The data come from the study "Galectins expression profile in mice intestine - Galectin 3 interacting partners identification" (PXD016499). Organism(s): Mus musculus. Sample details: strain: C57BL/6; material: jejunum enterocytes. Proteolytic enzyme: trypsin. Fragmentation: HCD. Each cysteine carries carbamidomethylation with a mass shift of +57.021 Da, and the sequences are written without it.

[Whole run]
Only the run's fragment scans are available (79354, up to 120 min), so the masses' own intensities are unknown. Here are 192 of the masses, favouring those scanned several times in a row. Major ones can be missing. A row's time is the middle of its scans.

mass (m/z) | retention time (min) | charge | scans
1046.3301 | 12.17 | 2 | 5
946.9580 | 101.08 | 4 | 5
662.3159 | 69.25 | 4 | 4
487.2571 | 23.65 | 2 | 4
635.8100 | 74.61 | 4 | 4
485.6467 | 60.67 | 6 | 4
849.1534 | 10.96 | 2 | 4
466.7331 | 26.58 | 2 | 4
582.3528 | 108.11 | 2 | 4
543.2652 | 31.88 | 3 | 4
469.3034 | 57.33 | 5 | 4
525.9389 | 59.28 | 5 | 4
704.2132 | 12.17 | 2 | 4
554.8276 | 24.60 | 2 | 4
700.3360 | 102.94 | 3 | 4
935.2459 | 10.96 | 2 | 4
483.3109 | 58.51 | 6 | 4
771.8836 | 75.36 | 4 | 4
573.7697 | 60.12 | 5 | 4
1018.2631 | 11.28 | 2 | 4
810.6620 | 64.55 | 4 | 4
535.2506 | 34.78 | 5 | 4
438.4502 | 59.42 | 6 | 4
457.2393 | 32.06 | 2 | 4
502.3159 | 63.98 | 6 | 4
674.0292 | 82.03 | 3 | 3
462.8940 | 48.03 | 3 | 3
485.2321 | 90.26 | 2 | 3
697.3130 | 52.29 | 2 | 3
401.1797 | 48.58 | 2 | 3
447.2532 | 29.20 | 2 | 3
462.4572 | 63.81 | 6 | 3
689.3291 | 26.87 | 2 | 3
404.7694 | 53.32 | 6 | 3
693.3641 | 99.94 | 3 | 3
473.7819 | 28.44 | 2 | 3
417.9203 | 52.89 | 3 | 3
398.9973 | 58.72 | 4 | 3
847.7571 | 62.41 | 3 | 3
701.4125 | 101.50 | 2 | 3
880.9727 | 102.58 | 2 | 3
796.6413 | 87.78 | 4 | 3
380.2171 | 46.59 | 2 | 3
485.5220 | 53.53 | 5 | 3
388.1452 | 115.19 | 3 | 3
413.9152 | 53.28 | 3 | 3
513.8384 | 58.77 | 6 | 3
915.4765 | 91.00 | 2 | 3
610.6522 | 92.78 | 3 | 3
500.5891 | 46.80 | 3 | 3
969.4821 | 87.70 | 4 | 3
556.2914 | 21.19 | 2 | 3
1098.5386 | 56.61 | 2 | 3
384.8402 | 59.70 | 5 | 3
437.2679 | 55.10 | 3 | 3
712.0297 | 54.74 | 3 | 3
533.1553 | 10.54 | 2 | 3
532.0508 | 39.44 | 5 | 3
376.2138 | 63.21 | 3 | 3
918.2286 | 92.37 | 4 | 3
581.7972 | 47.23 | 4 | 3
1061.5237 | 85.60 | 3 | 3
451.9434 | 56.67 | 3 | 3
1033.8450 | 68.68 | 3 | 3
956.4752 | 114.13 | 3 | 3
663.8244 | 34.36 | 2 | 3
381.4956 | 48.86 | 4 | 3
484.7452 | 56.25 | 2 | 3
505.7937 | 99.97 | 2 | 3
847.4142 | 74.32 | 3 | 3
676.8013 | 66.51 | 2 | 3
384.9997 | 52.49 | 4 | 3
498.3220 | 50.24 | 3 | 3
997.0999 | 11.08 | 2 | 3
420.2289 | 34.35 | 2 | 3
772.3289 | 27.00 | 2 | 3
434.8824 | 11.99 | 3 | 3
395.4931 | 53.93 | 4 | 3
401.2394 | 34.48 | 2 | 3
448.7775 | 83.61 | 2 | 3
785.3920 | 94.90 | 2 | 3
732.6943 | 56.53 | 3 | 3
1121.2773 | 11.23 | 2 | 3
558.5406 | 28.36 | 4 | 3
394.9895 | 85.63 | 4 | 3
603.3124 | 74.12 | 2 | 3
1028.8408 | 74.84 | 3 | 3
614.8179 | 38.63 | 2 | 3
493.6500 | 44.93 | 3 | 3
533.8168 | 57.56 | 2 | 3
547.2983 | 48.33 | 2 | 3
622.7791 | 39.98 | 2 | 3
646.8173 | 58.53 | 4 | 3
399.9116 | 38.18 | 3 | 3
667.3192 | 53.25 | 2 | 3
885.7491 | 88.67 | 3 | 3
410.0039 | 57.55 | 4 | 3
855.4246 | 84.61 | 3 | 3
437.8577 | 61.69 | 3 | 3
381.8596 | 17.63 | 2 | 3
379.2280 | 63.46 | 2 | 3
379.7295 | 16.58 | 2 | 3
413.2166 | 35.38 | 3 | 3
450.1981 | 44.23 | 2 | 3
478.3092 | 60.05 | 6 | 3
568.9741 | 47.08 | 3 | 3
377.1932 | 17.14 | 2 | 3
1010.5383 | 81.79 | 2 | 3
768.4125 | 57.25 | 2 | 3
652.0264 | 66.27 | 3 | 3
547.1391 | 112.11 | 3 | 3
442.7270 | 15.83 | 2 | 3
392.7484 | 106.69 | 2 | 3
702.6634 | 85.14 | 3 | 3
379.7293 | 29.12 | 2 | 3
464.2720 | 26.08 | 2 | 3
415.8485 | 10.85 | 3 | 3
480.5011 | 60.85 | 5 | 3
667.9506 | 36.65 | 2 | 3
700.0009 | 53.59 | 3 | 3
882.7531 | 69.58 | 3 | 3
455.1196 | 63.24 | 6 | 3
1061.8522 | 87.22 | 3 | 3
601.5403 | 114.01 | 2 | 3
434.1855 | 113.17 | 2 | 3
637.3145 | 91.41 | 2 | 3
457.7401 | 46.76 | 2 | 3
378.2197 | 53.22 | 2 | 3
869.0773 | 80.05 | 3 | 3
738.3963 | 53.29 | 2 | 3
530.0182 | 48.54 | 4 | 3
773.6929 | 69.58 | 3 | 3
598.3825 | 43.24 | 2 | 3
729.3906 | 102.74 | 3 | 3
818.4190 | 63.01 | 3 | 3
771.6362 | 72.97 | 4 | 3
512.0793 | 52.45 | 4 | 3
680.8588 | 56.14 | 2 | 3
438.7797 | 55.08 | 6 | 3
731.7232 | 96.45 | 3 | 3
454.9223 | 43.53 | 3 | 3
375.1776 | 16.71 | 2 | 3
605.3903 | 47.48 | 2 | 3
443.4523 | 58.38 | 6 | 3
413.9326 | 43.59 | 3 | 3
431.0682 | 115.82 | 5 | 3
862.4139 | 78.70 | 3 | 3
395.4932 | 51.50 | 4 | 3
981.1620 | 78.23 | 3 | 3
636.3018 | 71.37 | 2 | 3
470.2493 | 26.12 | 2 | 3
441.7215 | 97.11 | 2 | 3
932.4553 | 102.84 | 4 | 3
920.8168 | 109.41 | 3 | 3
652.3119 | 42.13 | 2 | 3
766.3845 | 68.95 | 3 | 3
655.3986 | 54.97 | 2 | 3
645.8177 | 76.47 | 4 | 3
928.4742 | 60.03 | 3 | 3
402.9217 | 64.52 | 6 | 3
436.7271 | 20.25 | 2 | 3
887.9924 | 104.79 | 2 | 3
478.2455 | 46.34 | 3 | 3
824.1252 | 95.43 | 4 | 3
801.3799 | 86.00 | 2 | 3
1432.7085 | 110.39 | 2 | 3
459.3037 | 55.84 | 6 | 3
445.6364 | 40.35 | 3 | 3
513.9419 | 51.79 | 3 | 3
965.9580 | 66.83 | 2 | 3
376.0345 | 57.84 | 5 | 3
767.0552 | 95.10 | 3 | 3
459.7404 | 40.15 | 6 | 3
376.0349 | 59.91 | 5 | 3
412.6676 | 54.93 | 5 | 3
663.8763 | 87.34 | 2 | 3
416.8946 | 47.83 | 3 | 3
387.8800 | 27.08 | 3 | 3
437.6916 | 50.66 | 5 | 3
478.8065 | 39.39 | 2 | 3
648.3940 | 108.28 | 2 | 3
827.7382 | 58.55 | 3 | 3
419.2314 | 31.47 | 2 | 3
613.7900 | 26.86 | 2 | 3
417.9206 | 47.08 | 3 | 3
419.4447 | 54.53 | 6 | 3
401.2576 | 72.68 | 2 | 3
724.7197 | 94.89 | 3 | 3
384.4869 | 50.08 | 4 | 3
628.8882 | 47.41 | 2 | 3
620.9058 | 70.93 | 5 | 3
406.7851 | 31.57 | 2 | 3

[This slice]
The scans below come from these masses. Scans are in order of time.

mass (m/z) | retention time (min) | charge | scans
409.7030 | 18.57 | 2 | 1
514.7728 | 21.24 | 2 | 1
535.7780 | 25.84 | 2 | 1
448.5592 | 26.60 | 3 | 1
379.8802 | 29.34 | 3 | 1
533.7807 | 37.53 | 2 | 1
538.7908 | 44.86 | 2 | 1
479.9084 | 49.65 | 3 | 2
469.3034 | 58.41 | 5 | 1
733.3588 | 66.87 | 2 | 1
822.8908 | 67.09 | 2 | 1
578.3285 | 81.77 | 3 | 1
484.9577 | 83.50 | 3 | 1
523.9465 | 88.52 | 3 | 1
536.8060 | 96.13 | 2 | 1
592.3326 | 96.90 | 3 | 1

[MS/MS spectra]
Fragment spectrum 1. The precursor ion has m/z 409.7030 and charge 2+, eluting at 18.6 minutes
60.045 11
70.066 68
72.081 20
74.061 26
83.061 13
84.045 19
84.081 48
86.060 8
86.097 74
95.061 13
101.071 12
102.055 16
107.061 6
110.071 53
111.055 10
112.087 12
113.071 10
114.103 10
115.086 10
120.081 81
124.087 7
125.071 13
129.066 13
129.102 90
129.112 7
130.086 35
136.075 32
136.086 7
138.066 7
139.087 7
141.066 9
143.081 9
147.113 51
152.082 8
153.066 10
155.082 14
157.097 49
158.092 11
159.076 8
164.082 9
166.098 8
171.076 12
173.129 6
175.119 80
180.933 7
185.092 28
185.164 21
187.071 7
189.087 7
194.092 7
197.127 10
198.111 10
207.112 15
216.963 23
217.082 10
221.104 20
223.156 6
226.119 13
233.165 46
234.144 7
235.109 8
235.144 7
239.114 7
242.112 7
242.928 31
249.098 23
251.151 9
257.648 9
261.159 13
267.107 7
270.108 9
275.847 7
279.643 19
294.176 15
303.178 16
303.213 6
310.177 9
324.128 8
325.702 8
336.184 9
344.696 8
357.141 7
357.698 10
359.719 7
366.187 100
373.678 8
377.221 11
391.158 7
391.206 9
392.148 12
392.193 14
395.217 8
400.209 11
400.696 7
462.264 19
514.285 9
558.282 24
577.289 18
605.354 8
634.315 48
Fragment assignments: y1 +R (175.119), y4 +SVT (462.264), y5 +D (577.289), y6 +G (634.315), y7++ +P (366.187), b2 +SP (185.092), b3 +G (242.112), b4 +D (357.141), y1-NH3 (158.092), a1 (60.045), a2 (157.097), parent-H2O++ (400.696), int(PGD) (270.108), immonium P (70.066), immonium V (72.081), immonium T (74.061), immonium R-NH3 (112.087), immonium R (129.112)
Interpretation: SPGDSVTR
Confidence in the match: firm

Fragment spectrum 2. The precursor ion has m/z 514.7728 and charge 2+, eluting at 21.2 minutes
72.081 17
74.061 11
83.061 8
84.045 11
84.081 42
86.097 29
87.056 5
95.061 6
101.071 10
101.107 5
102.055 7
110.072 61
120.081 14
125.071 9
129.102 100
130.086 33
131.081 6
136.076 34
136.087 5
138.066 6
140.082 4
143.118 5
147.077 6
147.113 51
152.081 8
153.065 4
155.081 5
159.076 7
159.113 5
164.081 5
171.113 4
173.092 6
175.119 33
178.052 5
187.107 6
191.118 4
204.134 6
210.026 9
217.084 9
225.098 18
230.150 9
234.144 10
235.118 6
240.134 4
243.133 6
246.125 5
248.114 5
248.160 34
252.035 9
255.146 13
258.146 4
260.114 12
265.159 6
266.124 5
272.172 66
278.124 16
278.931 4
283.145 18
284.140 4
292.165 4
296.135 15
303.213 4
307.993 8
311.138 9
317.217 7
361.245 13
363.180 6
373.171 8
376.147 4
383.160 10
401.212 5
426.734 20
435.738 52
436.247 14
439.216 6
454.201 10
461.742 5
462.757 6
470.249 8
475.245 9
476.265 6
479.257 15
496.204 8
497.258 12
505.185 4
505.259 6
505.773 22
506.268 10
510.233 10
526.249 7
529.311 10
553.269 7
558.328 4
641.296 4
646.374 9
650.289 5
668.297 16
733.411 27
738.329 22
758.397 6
Fragment assignments: y1 +K (147.113), y2 +T (248.160), y3 +I (361.245), y4 +D (476.265), y6 +AV (646.374), y7 +S (733.411), y8++ +H (435.738), y9++ +S (479.257), b2 +AS (159.076), b3 +H (296.135), b4 +S (383.160), b5 +A (454.201), b6 +V (553.269), b7 +D (668.297), y1-H2O (129.102), y1-NH3 (130.086), y2-H2O (230.150), y8-H2O++ (426.734), y9-H2O++ (470.249), b3-H2O (278.124), b7-H2O (650.289), a2 (131.081), parent-H2O++ (505.773), parent-NH3++ (506.268), int(SAV-H2O) (240.134), int(SAV) (258.146), int(SAVD) (373.171), immonium V (72.081), immonium T (74.061), immonium K-NH3 (84.081), immonium L/I (86.097), immonium K (101.107), immonium H (110.072)
Interpretation: ASHSAVDITK
Confidence in the match: firm

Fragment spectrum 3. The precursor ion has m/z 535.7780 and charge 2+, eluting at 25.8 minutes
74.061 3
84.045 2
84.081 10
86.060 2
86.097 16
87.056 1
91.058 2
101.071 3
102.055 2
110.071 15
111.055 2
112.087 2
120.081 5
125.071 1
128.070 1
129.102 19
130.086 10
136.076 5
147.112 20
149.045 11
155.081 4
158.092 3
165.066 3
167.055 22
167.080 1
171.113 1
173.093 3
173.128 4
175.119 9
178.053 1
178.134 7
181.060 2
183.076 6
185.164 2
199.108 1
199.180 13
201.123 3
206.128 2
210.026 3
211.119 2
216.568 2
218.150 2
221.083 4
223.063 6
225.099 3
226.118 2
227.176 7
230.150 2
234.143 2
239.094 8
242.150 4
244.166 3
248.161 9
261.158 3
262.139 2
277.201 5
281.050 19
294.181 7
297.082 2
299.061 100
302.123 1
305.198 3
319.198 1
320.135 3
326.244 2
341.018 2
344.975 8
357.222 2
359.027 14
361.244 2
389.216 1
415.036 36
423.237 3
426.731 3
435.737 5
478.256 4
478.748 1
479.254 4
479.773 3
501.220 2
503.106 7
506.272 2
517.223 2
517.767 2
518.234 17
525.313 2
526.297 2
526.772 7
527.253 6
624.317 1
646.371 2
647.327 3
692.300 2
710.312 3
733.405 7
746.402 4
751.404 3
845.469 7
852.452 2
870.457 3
Against scan 2, the neutral mass is about 42.01 Da heavier. The peaks in common include that scan's y1, y2, y3, y6, y7, y8++ and y9++. Shifted by that mass: that scan's b7 to 710.312.
Fragment assignments: y1 +K (147.112), y2 +T (248.161), y3 +I (361.244), y6 +AVD (646.371), y7 +S (733.405), y8 +H (870.457), y8++ (435.737), y9++ +S (479.254), b7 (710.312), y1-H2O (129.102), y1-NH3 (130.086), y2-H2O (230.150), y8-H2O (852.452), y8-H2O++ (426.731), b2-H2O (183.076), b3-H2O (320.135), b7-H2O (692.300), a1 (86.060), a2 (173.093), parent-H2O++ (526.772), immonium T (74.061), immonium K-NH3 (84.081), immonium L/I (86.097), immonium H (110.071)
Interpretation: (+42.01)-ASHSAVDITK
Confidence in the match: good

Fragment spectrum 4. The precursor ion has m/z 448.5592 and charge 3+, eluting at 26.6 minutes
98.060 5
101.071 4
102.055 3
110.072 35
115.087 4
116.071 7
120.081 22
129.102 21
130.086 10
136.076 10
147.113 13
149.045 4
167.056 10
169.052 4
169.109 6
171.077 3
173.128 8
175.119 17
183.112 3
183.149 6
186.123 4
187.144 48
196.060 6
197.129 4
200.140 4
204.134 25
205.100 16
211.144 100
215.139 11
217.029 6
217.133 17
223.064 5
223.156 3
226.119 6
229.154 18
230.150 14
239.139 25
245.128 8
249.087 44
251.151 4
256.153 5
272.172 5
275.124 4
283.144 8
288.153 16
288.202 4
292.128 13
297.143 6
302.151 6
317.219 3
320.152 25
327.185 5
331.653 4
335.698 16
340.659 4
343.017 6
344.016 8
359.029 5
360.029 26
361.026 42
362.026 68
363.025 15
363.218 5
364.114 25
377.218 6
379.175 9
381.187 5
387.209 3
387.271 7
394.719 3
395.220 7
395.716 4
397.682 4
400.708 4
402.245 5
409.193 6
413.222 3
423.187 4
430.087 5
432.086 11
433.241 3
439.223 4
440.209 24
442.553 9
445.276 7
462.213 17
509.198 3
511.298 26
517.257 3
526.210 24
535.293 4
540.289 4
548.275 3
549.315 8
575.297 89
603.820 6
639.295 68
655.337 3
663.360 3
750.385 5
Fragment assignments: y1 +R (175.119), y2 +L (288.202), y3 +N (402.245), y4 +F (549.315), y5 +N (663.360), y6 +S (750.385), b3 +HRD (409.193), b3++ (205.100), b5++ +PS (297.143), b6++ +S (340.659), b7++ +N (397.682), b6-H2O++ (331.653), b8-H2O++ (462.213), parent-NH3+++ (442.553), immonium H (110.072), immonium F (120.081)
Interpretation: HRDPSSNFNLR via the M+1 peak
Confidence in the match: good

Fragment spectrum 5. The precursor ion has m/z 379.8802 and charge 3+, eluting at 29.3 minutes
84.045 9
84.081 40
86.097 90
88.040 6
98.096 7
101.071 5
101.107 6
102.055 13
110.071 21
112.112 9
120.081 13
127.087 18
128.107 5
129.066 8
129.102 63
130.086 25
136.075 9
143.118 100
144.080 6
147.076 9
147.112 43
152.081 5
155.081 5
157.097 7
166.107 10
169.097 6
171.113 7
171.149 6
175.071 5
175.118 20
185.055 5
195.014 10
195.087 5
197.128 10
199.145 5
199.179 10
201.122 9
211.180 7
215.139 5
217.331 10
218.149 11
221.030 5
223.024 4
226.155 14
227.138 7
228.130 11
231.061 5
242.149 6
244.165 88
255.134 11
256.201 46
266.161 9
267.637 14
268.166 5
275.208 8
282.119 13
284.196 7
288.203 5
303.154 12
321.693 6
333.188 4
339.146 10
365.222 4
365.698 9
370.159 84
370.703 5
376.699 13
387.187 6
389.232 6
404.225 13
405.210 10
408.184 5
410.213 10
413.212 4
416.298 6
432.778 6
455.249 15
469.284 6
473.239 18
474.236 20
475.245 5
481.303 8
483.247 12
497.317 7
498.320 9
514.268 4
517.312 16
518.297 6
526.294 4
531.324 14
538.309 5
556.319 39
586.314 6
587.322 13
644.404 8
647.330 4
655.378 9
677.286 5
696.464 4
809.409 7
Fragment assignments: y1 +K (147.112), y2 +K (275.208), y4 +GH (469.284), y5 +S (556.319), y6 +V (655.378), b2 +(+26.02)-ID (255.134), b3 +D (370.159), b4 +I (483.247), y1-H2O (129.102), y1-NH3 (130.086), y5-H2O (538.309), a1 (112.112), a2 (227.138), a4 (455.249), int(SGH) (282.119), int(SGHK) (410.213), immonium K-NH3 (84.081), immonium L/I (86.097), immonium D (88.040), immonium K (101.107), immonium H (110.071)
Interpretation: (+26.02)-IDDIVSGHKK
Confidence in the match: good

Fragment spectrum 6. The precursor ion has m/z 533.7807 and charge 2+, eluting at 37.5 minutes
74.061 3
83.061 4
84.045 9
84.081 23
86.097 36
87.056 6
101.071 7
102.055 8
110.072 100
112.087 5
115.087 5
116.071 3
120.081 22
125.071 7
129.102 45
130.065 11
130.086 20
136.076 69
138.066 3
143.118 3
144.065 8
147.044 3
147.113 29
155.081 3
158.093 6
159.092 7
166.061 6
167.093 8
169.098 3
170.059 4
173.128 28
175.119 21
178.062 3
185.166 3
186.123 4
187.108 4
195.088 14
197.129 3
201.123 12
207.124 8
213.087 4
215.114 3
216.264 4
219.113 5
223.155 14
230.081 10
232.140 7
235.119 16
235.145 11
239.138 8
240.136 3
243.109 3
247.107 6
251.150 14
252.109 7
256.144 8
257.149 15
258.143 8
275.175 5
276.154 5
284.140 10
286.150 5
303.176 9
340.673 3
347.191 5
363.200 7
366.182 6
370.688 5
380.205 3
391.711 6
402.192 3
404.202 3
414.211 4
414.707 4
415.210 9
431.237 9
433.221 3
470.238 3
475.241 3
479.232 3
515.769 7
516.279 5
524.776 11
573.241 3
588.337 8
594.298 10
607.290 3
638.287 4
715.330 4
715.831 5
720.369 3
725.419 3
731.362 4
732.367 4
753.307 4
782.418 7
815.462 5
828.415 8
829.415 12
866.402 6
Fragment assignments: y1 +K (147.113), y2 +E (276.154), y3 +A (347.191), y6 +GAL (588.337), y7++ +H (363.200), y8 +G (782.418), y8++ (391.711), b4 (479.232), b6 +GA (607.290), b7 +L (720.369), y1-H2O (129.102), y1-NH3 (130.086), y2-H2O (258.143), a1 (144.065), a2 (257.149), parent-H2O++ (524.776), int(GHG) (252.109), immonium E-H2O (84.045), immonium K-NH3 (84.081), immonium L/I (86.097), immonium E (102.055), immonium H (110.072)
Interpretation: (+42.01)-ELGHGALAEK
Confidence in the match: tentative

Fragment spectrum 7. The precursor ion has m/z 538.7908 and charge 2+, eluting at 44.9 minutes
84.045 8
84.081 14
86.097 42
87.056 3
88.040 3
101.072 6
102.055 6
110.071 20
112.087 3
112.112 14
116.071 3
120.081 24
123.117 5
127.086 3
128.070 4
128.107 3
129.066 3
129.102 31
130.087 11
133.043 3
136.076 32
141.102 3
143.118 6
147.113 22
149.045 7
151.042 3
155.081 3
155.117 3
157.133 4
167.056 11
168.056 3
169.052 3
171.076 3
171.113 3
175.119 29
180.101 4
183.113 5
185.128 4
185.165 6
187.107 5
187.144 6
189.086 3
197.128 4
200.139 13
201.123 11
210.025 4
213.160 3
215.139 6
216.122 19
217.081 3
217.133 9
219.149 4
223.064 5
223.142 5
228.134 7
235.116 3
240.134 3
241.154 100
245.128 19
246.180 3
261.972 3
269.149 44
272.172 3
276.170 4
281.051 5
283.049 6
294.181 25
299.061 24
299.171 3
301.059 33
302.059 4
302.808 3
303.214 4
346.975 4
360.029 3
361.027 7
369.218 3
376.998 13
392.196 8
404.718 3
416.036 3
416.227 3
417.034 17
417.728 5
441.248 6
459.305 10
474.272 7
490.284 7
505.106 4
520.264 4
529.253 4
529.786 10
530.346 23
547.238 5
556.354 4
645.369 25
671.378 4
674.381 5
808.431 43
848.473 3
Fragment assignments: y1 +R (175.119), y2 +K (303.214), y4 +GV (459.305), y5 +A (530.346), y6 +D (645.369), y7 +Y (808.431), y7++ (404.718), b2 +(+26.02)-EL (269.149), b4 +YD (547.238), a1 (128.070), a2 (241.154), parent-H2O++ (529.786), int(AGV) (228.134), immonium E-H2O (84.045), immonium K-NH3 (84.081), immonium L/I (86.097), immonium D (88.040), immonium E (102.055), immonium R-NH3 (112.087), immonium Y (136.076)
Interpretation: (+26.02)-ELYDAGVKR
Confidence in the match: fair

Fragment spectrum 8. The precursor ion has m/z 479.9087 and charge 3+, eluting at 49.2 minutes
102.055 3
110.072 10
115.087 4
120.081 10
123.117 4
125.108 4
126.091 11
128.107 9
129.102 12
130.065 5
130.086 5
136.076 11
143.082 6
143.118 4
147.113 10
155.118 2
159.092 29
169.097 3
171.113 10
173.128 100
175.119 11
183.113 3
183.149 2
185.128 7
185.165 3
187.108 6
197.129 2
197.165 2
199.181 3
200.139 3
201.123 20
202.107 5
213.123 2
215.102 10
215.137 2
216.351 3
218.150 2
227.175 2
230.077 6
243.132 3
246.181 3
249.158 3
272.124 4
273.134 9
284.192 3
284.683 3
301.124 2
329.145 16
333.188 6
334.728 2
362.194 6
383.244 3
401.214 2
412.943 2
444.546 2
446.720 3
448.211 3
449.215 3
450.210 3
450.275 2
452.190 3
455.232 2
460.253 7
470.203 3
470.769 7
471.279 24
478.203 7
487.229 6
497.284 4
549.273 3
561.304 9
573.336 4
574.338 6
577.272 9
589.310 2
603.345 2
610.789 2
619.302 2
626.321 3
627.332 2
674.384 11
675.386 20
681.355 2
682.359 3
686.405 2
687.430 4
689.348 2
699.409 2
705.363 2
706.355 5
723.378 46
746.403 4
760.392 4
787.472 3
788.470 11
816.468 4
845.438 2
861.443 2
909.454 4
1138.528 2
Fragment assignments: y1 +K (147.113), y2 +V (246.181), y3 +H (383.244), y4 +N (497.284), y5 +E (626.321), y6 +P (723.378), y6++ (362.194), y7 +W (909.454), y7++ (455.232), y9 +DN (1138.528), y10++ +V (619.302), b2 +SI (201.123), y1-H2O (129.102), y1-NH3 (130.086), y6-H2O (705.363), y6-NH3 (706.355), y7-NH3++ (446.720), y10-NH3++ (610.789), b2-H2O (183.113), a2 (173.128), int(VDN) (329.145), int(PENH) (478.203), int(PENHV) (577.272), immonium E (102.055), immonium H (110.072), immonium W (159.092)
Interpretation: SIVDNWPENHVK
Confidence in the match: firm

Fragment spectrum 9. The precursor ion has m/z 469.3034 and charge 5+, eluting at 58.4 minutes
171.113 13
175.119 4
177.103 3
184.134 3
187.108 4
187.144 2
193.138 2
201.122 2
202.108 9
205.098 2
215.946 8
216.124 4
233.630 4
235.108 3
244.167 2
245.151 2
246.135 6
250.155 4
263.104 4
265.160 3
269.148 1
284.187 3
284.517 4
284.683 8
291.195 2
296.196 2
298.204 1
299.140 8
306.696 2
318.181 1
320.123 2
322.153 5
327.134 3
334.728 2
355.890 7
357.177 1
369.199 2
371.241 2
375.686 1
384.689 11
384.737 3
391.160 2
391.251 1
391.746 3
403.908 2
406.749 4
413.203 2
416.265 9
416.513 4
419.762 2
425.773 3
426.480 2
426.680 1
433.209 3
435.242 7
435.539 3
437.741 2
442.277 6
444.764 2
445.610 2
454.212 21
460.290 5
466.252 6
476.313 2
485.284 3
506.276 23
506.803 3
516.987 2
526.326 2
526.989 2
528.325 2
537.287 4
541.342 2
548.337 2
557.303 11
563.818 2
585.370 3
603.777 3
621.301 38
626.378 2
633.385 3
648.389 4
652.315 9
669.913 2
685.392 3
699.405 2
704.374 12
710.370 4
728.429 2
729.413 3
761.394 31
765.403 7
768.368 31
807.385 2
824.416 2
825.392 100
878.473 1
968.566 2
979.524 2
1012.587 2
Fragment assignments: no ion series assigned
Interpretation: not identified
Part of the spectrum fits: YYVTIIDAPGHR/3 at m/z 468.91, with y1 (175.119), b2 (327.134), y3 (369.199), y4 (466.252), y5 (537.287), y6 (652.315), y7 (765.403)

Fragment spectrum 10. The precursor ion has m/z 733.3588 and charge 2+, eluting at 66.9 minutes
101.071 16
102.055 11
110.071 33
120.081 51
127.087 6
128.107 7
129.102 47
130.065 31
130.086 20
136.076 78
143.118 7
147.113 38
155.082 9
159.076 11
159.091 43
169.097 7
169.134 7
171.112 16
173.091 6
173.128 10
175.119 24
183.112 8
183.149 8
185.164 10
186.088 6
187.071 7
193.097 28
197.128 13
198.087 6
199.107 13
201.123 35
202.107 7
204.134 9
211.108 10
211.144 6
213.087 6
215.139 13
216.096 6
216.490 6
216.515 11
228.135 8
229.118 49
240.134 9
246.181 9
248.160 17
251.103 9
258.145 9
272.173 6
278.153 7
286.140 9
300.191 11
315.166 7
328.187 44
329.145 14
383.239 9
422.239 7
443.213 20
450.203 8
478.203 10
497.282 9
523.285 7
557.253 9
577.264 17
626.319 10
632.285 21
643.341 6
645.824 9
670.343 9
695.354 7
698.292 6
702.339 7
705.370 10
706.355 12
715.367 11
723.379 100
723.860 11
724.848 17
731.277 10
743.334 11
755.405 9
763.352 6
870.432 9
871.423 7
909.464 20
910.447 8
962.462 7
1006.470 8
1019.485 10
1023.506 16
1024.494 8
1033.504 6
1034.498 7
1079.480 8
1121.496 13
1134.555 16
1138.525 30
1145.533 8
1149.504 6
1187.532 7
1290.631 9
Relative to scan 8, the neutral mass is about 28.00 Da heavier. Recurring here: that scan's y1, y2, y3, y4, y5, y6, y7 and y9. Shifted by that mass: scan 8's b2 to 229.118.
Fragment assignments: y1 +K (147.113), y2 +V (246.181), y3 +H (383.239), y4 +N (497.282), y5 +E (626.319), y6 +P (723.379), y7 +W (909.464), y8 +N (1023.506), y9 +D (1138.525), b2 +(+27.99)-SI (229.118), b3 +V (328.187), b4 +D (443.213), b5 +N (557.253), b6 +W (743.334), y1-H2O (129.102), y1-NH3 (130.086), y6-H2O (705.370), y6-NH3 (706.355), y8-NH3 (1006.470), y9-NH3 (1121.496), b2-H2O (211.108), a2 (201.123), a3 (300.191), parent-NH3++ (724.848), int(VDN) (329.145), int(PENH) (478.203), immonium E (102.055), immonium H (110.071), immonium W (159.091)
Interpretation: (+27.99)-SIVDNWPENHVK
Confidence in the match: good

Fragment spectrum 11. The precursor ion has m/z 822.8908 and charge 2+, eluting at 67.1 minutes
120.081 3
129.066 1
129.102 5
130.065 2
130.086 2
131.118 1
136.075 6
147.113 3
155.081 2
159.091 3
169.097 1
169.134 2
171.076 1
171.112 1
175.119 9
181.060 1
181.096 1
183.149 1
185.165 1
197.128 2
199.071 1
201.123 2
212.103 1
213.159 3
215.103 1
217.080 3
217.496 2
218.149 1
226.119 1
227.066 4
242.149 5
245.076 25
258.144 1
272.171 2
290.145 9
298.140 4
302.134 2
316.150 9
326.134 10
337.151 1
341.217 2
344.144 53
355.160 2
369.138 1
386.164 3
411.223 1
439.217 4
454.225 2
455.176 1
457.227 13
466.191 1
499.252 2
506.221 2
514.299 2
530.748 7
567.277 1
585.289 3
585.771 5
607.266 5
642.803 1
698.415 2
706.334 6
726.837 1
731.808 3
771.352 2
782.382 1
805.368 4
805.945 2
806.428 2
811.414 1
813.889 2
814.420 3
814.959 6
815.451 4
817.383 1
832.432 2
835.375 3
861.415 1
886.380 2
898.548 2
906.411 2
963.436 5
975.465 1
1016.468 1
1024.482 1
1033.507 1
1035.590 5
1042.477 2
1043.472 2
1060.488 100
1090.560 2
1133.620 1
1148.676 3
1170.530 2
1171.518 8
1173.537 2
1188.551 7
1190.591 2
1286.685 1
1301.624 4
Fragment assignments: y1 +R (175.119), y2 +D (290.145), y4 +TD (506.221), y5 +T (607.266), y6 +V (706.334), y7 +E (835.375), y8 +A (906.411), y9 +G (963.436), y10 +P (1060.488), y10++ (530.748), y11 +Q (1188.551), y12 +L (1301.624), b2 +(+42.01)-SD (245.076), b3 +V (344.144), b4 +L (457.227), b5 +Q (585.289), y10-H2O (1042.477), y10-NH3 (1043.472), y11-H2O (1170.530), y11-NH3 (1171.518), y11-H2O++ (585.771), y12-NH3++ (642.803), b2-H2O (227.066), b3-H2O (326.134), b4-H2O (439.217), b5-H2O (567.277), a2 (217.080), a3 (316.150), parent-H2O++ (813.889), int(GA) (129.066), int(PG) (155.081), int(VL-CO) (185.165), int(VT) (201.123), int(VL) (213.159), int(DV) (215.103), int(QP) (226.119), int(LQ) (242.149), int(VLQ) (341.217), int(PGAE) (355.160), int(PGAEV) (454.225)
Interpretation: (+42.01)-SDVLQPGAEVTTDDR
Confidence in the match: fair

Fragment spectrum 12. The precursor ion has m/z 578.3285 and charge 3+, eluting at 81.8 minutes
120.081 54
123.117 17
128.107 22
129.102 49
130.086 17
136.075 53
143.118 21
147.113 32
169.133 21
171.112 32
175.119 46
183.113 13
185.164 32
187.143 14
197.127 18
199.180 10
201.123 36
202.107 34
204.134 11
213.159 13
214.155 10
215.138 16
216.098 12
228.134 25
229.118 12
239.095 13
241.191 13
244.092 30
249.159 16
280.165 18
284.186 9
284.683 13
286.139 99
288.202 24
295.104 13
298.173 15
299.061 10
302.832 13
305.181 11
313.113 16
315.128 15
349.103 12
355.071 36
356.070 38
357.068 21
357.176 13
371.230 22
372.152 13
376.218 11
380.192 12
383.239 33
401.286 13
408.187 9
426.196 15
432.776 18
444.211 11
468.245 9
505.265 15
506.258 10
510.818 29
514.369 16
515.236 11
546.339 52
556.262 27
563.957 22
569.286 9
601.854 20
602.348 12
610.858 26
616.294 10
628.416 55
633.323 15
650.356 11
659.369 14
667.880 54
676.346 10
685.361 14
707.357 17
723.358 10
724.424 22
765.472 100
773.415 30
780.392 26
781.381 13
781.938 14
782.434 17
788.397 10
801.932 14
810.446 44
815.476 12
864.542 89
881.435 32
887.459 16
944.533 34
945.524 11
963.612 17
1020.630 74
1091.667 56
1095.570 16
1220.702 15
Fragment assignments: y1 +R (175.119), y2 +I (288.202), y3 +L (401.286), y4 +L (514.369), y5 +N (628.416), y6 +H (765.472), y6++ (383.239), y7 +V (864.542), y7++ (432.776), y8 +V (963.612), y9 +G (1020.630), y9++ (510.818), y10 +A (1091.667), y10++ (546.339), y11 +E (1220.702), y11++ (610.858), y12++ +N (667.880), y13++ +L (724.424), y14++ +D (781.938), y15++ +G (810.446), b2 +LG (171.112), b3 +D (286.139), y11-H2O++ (601.854), y11-NH3++ (602.348), y12-NH3++ (659.369), y14-NH3++ (773.415), y15-NH3++ (801.932), a2 (143.118), int(DL-CO) (201.123), int(LN) (228.134), int(DL) (229.118), int(NEA) (315.128), int(LNE) (357.176), int(NEAG) (372.152), y14++ iso1 (782.434)
Interpretation: LGDLNEAGVVHNLLIR
Confidence in the match: firm
Probably co-isolated: EGGSIPVTLTFQEATGK/3 at m/z 578.97, with y1 (147.113), y2 (204.134), b3 (244.092), y3 (305.181), y4 (376.218), b5 (444.211), y5 (505.265), y6 (633.323), y7 (780.392), y8 (881.435), y10 (1095.570)

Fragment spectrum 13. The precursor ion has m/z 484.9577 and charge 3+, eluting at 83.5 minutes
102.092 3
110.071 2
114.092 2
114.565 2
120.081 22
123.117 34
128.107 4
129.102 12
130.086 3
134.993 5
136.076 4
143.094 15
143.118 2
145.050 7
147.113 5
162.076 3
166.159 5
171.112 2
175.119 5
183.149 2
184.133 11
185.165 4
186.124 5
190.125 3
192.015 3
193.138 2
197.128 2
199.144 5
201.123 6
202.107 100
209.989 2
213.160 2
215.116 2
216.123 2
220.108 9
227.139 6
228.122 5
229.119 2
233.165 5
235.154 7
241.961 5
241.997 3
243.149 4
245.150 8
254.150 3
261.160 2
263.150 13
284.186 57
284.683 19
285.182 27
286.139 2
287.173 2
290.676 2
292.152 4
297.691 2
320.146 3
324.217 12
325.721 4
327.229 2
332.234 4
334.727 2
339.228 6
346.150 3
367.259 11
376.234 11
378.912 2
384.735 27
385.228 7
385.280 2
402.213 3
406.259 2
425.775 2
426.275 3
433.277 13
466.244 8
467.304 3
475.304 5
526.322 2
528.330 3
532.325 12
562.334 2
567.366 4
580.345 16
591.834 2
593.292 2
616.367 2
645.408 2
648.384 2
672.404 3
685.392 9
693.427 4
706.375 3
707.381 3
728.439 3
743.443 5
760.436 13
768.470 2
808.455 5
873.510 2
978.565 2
Fragment assignments: y1 +K (147.113), y4 +TGK (433.277), y5 +F (580.345), y5++ (290.676), y6 +I (693.427), y7 +D (808.455), y9 +GI (978.565), b2 +(+26.02)-VH (263.150), b3 +L (376.234), b4 +V (475.304), b5 +G (532.325), b6 +I (645.408), b7 +D (760.436), b8 +I (873.510), y1-H2O (129.102), y1-NH3 (130.086), y5-H2O (562.334), a2 (235.154), int(GID) (286.139), int(TGK) (287.173), immonium H (110.071), immonium F (120.081)
Interpretation: (+26.02)-VHLVGIDIFTGKK
Confidence in the match: good

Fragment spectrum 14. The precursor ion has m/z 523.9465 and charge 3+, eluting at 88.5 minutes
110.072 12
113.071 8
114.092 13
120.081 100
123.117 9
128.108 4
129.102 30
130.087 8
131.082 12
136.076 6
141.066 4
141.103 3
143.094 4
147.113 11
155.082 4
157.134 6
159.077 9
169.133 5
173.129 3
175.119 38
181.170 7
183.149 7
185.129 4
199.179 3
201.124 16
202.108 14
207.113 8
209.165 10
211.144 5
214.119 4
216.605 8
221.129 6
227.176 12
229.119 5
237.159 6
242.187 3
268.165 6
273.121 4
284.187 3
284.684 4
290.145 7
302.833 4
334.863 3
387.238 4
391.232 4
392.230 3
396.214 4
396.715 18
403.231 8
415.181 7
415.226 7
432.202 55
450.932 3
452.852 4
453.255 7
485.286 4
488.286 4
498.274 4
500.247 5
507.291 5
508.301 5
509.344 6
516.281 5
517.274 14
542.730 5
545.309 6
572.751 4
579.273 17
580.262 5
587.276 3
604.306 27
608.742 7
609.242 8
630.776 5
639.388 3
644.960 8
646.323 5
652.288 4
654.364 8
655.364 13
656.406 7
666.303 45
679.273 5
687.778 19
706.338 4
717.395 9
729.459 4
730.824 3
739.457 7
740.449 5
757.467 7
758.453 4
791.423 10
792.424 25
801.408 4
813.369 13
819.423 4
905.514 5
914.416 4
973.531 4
Fragment assignments: y1 +R (175.119), y3 +PC (432.202), y3++ (216.605), y4 +F (579.273), y5 +S (666.303), y6 +F (813.369), y7 +T (914.416), b2 +KL (242.187), b5 +PLG (509.344), b7 +FT (757.467), y3-NH3 (415.181), b6-NH3 (639.388), b7-H2O (739.457), int(PLG) (268.165), int(PLGFT) (516.281), immonium F (120.081)
Interpretation: KLPLGFTFSFPCR
Confidence in the match: firm

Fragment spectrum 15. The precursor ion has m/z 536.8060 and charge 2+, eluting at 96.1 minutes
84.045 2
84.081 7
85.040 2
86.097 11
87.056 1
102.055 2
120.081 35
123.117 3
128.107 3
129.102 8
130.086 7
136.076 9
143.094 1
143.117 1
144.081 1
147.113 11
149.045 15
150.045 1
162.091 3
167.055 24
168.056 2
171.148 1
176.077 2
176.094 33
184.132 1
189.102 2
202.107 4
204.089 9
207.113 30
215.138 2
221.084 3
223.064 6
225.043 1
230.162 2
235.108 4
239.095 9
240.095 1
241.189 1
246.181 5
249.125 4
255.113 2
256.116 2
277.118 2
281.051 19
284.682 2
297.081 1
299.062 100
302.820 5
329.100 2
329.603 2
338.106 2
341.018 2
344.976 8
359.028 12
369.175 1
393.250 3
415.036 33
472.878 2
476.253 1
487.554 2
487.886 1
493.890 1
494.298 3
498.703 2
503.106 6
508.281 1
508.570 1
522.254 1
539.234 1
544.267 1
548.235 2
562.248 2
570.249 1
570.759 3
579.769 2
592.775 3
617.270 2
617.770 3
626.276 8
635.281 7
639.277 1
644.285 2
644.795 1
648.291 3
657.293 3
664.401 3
Fragment assignments: y1 +K (147.113), y2 +V (246.181), y3 +F (393.250), y4 +D (508.281), y1-H2O (129.102), y1-NH3 (130.086), immonium E-H2O (84.045), immonium K-NH3 (84.081), immonium L/I (86.097), immonium E (102.055), immonium F (120.081)
Interpretation: KPEPLDFVK
Confidence in the match: good

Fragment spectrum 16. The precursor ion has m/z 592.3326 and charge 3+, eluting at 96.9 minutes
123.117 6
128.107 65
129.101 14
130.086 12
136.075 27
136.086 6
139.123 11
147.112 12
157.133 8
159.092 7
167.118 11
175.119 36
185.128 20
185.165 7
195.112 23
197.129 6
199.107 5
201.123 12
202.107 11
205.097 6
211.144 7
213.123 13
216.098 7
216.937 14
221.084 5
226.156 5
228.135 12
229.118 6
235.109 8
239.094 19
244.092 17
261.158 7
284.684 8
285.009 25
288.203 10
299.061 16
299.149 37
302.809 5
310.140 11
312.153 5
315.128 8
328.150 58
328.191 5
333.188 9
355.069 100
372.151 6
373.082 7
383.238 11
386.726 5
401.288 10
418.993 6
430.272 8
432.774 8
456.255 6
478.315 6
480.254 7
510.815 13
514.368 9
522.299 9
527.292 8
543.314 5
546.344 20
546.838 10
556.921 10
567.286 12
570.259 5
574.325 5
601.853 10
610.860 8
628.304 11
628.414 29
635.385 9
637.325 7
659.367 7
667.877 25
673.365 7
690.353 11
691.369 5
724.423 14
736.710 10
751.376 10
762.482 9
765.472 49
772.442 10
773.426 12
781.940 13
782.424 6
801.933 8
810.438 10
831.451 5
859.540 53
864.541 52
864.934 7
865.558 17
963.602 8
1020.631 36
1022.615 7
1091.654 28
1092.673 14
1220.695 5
Against scan 12, the neutral mass is about 42.01 Da heavier. Recurring here: that scan's y10, y10++, y11, y11++, y12++, y13++, y14++ and y15++. Shifted by that mass: scan 12's b2 to 213.123, b3 to 328.150.
Fragment assignments: y1 +R (175.119), y2 +I (288.203), y3 +L (401.288), y4 +L (514.368), y5 +N (628.414), y6 +H (765.472), y6++ (383.238), y7 +V (864.541), y7++ (432.774), y8 +V (963.602), y9 +G (1020.631), y9++ (510.815), y10 +A (1091.654), y10++ (546.344), y11 +E (1220.695), y11++ (610.860), y12++ +N (667.877), y13++ +L (724.423), y14++ +D (781.940), y15++ +G (810.438), b2 +(+42.01)-LG (213.123), b3 +D (328.150), y11-H2O++ (601.853), y12-NH3++ (659.367), y14-NH3++ (773.426), y15-NH3++ (801.933), b2-H2O (195.112), b3-H2O (310.140), a1 (128.107), a2 (185.128), int(DL-CO) (201.123), int(NE-CO) (216.098), int(LN) (228.135), int(DL) (229.118), int(NE) (244.092), int(NEA) (315.128), int(NEAG) (372.151)
Interpretation: (+42.01)-LGDLNEAGVVHNLLIR
Confidence in the match: fair

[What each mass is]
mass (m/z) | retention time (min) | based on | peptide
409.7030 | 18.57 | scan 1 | SPGDSVTR
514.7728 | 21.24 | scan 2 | ASHSAVDITK
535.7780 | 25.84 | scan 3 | (+42.01)-ASHSAVDITK
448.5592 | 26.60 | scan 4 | HRDPSSNFNLR via the M+1 peak
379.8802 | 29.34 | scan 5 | (+26.02)-IDDIVSGHKK
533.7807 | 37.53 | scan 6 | (+42.01)-ELGHGALAEK (uncertain)
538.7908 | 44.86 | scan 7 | (+26.02)-ELYDAGVKR (uncertain)
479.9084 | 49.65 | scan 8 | SIVDNWPENHVK
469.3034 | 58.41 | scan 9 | unknown
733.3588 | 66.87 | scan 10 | (+27.99)-SIVDNWPENHVK
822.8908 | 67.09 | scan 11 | (+42.01)-SDVLQPGAEVTTDDR (uncertain)
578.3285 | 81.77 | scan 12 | LGDLNEAGVVHNLLIR
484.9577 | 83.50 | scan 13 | (+26.02)-VHLVGIDIFTGKK
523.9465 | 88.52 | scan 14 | KLPLGFTFSFPCR
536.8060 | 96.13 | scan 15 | KPEPLDFVK
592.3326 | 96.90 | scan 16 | (+42.01)-LGDLNEAGVVHNLLIR (uncertain)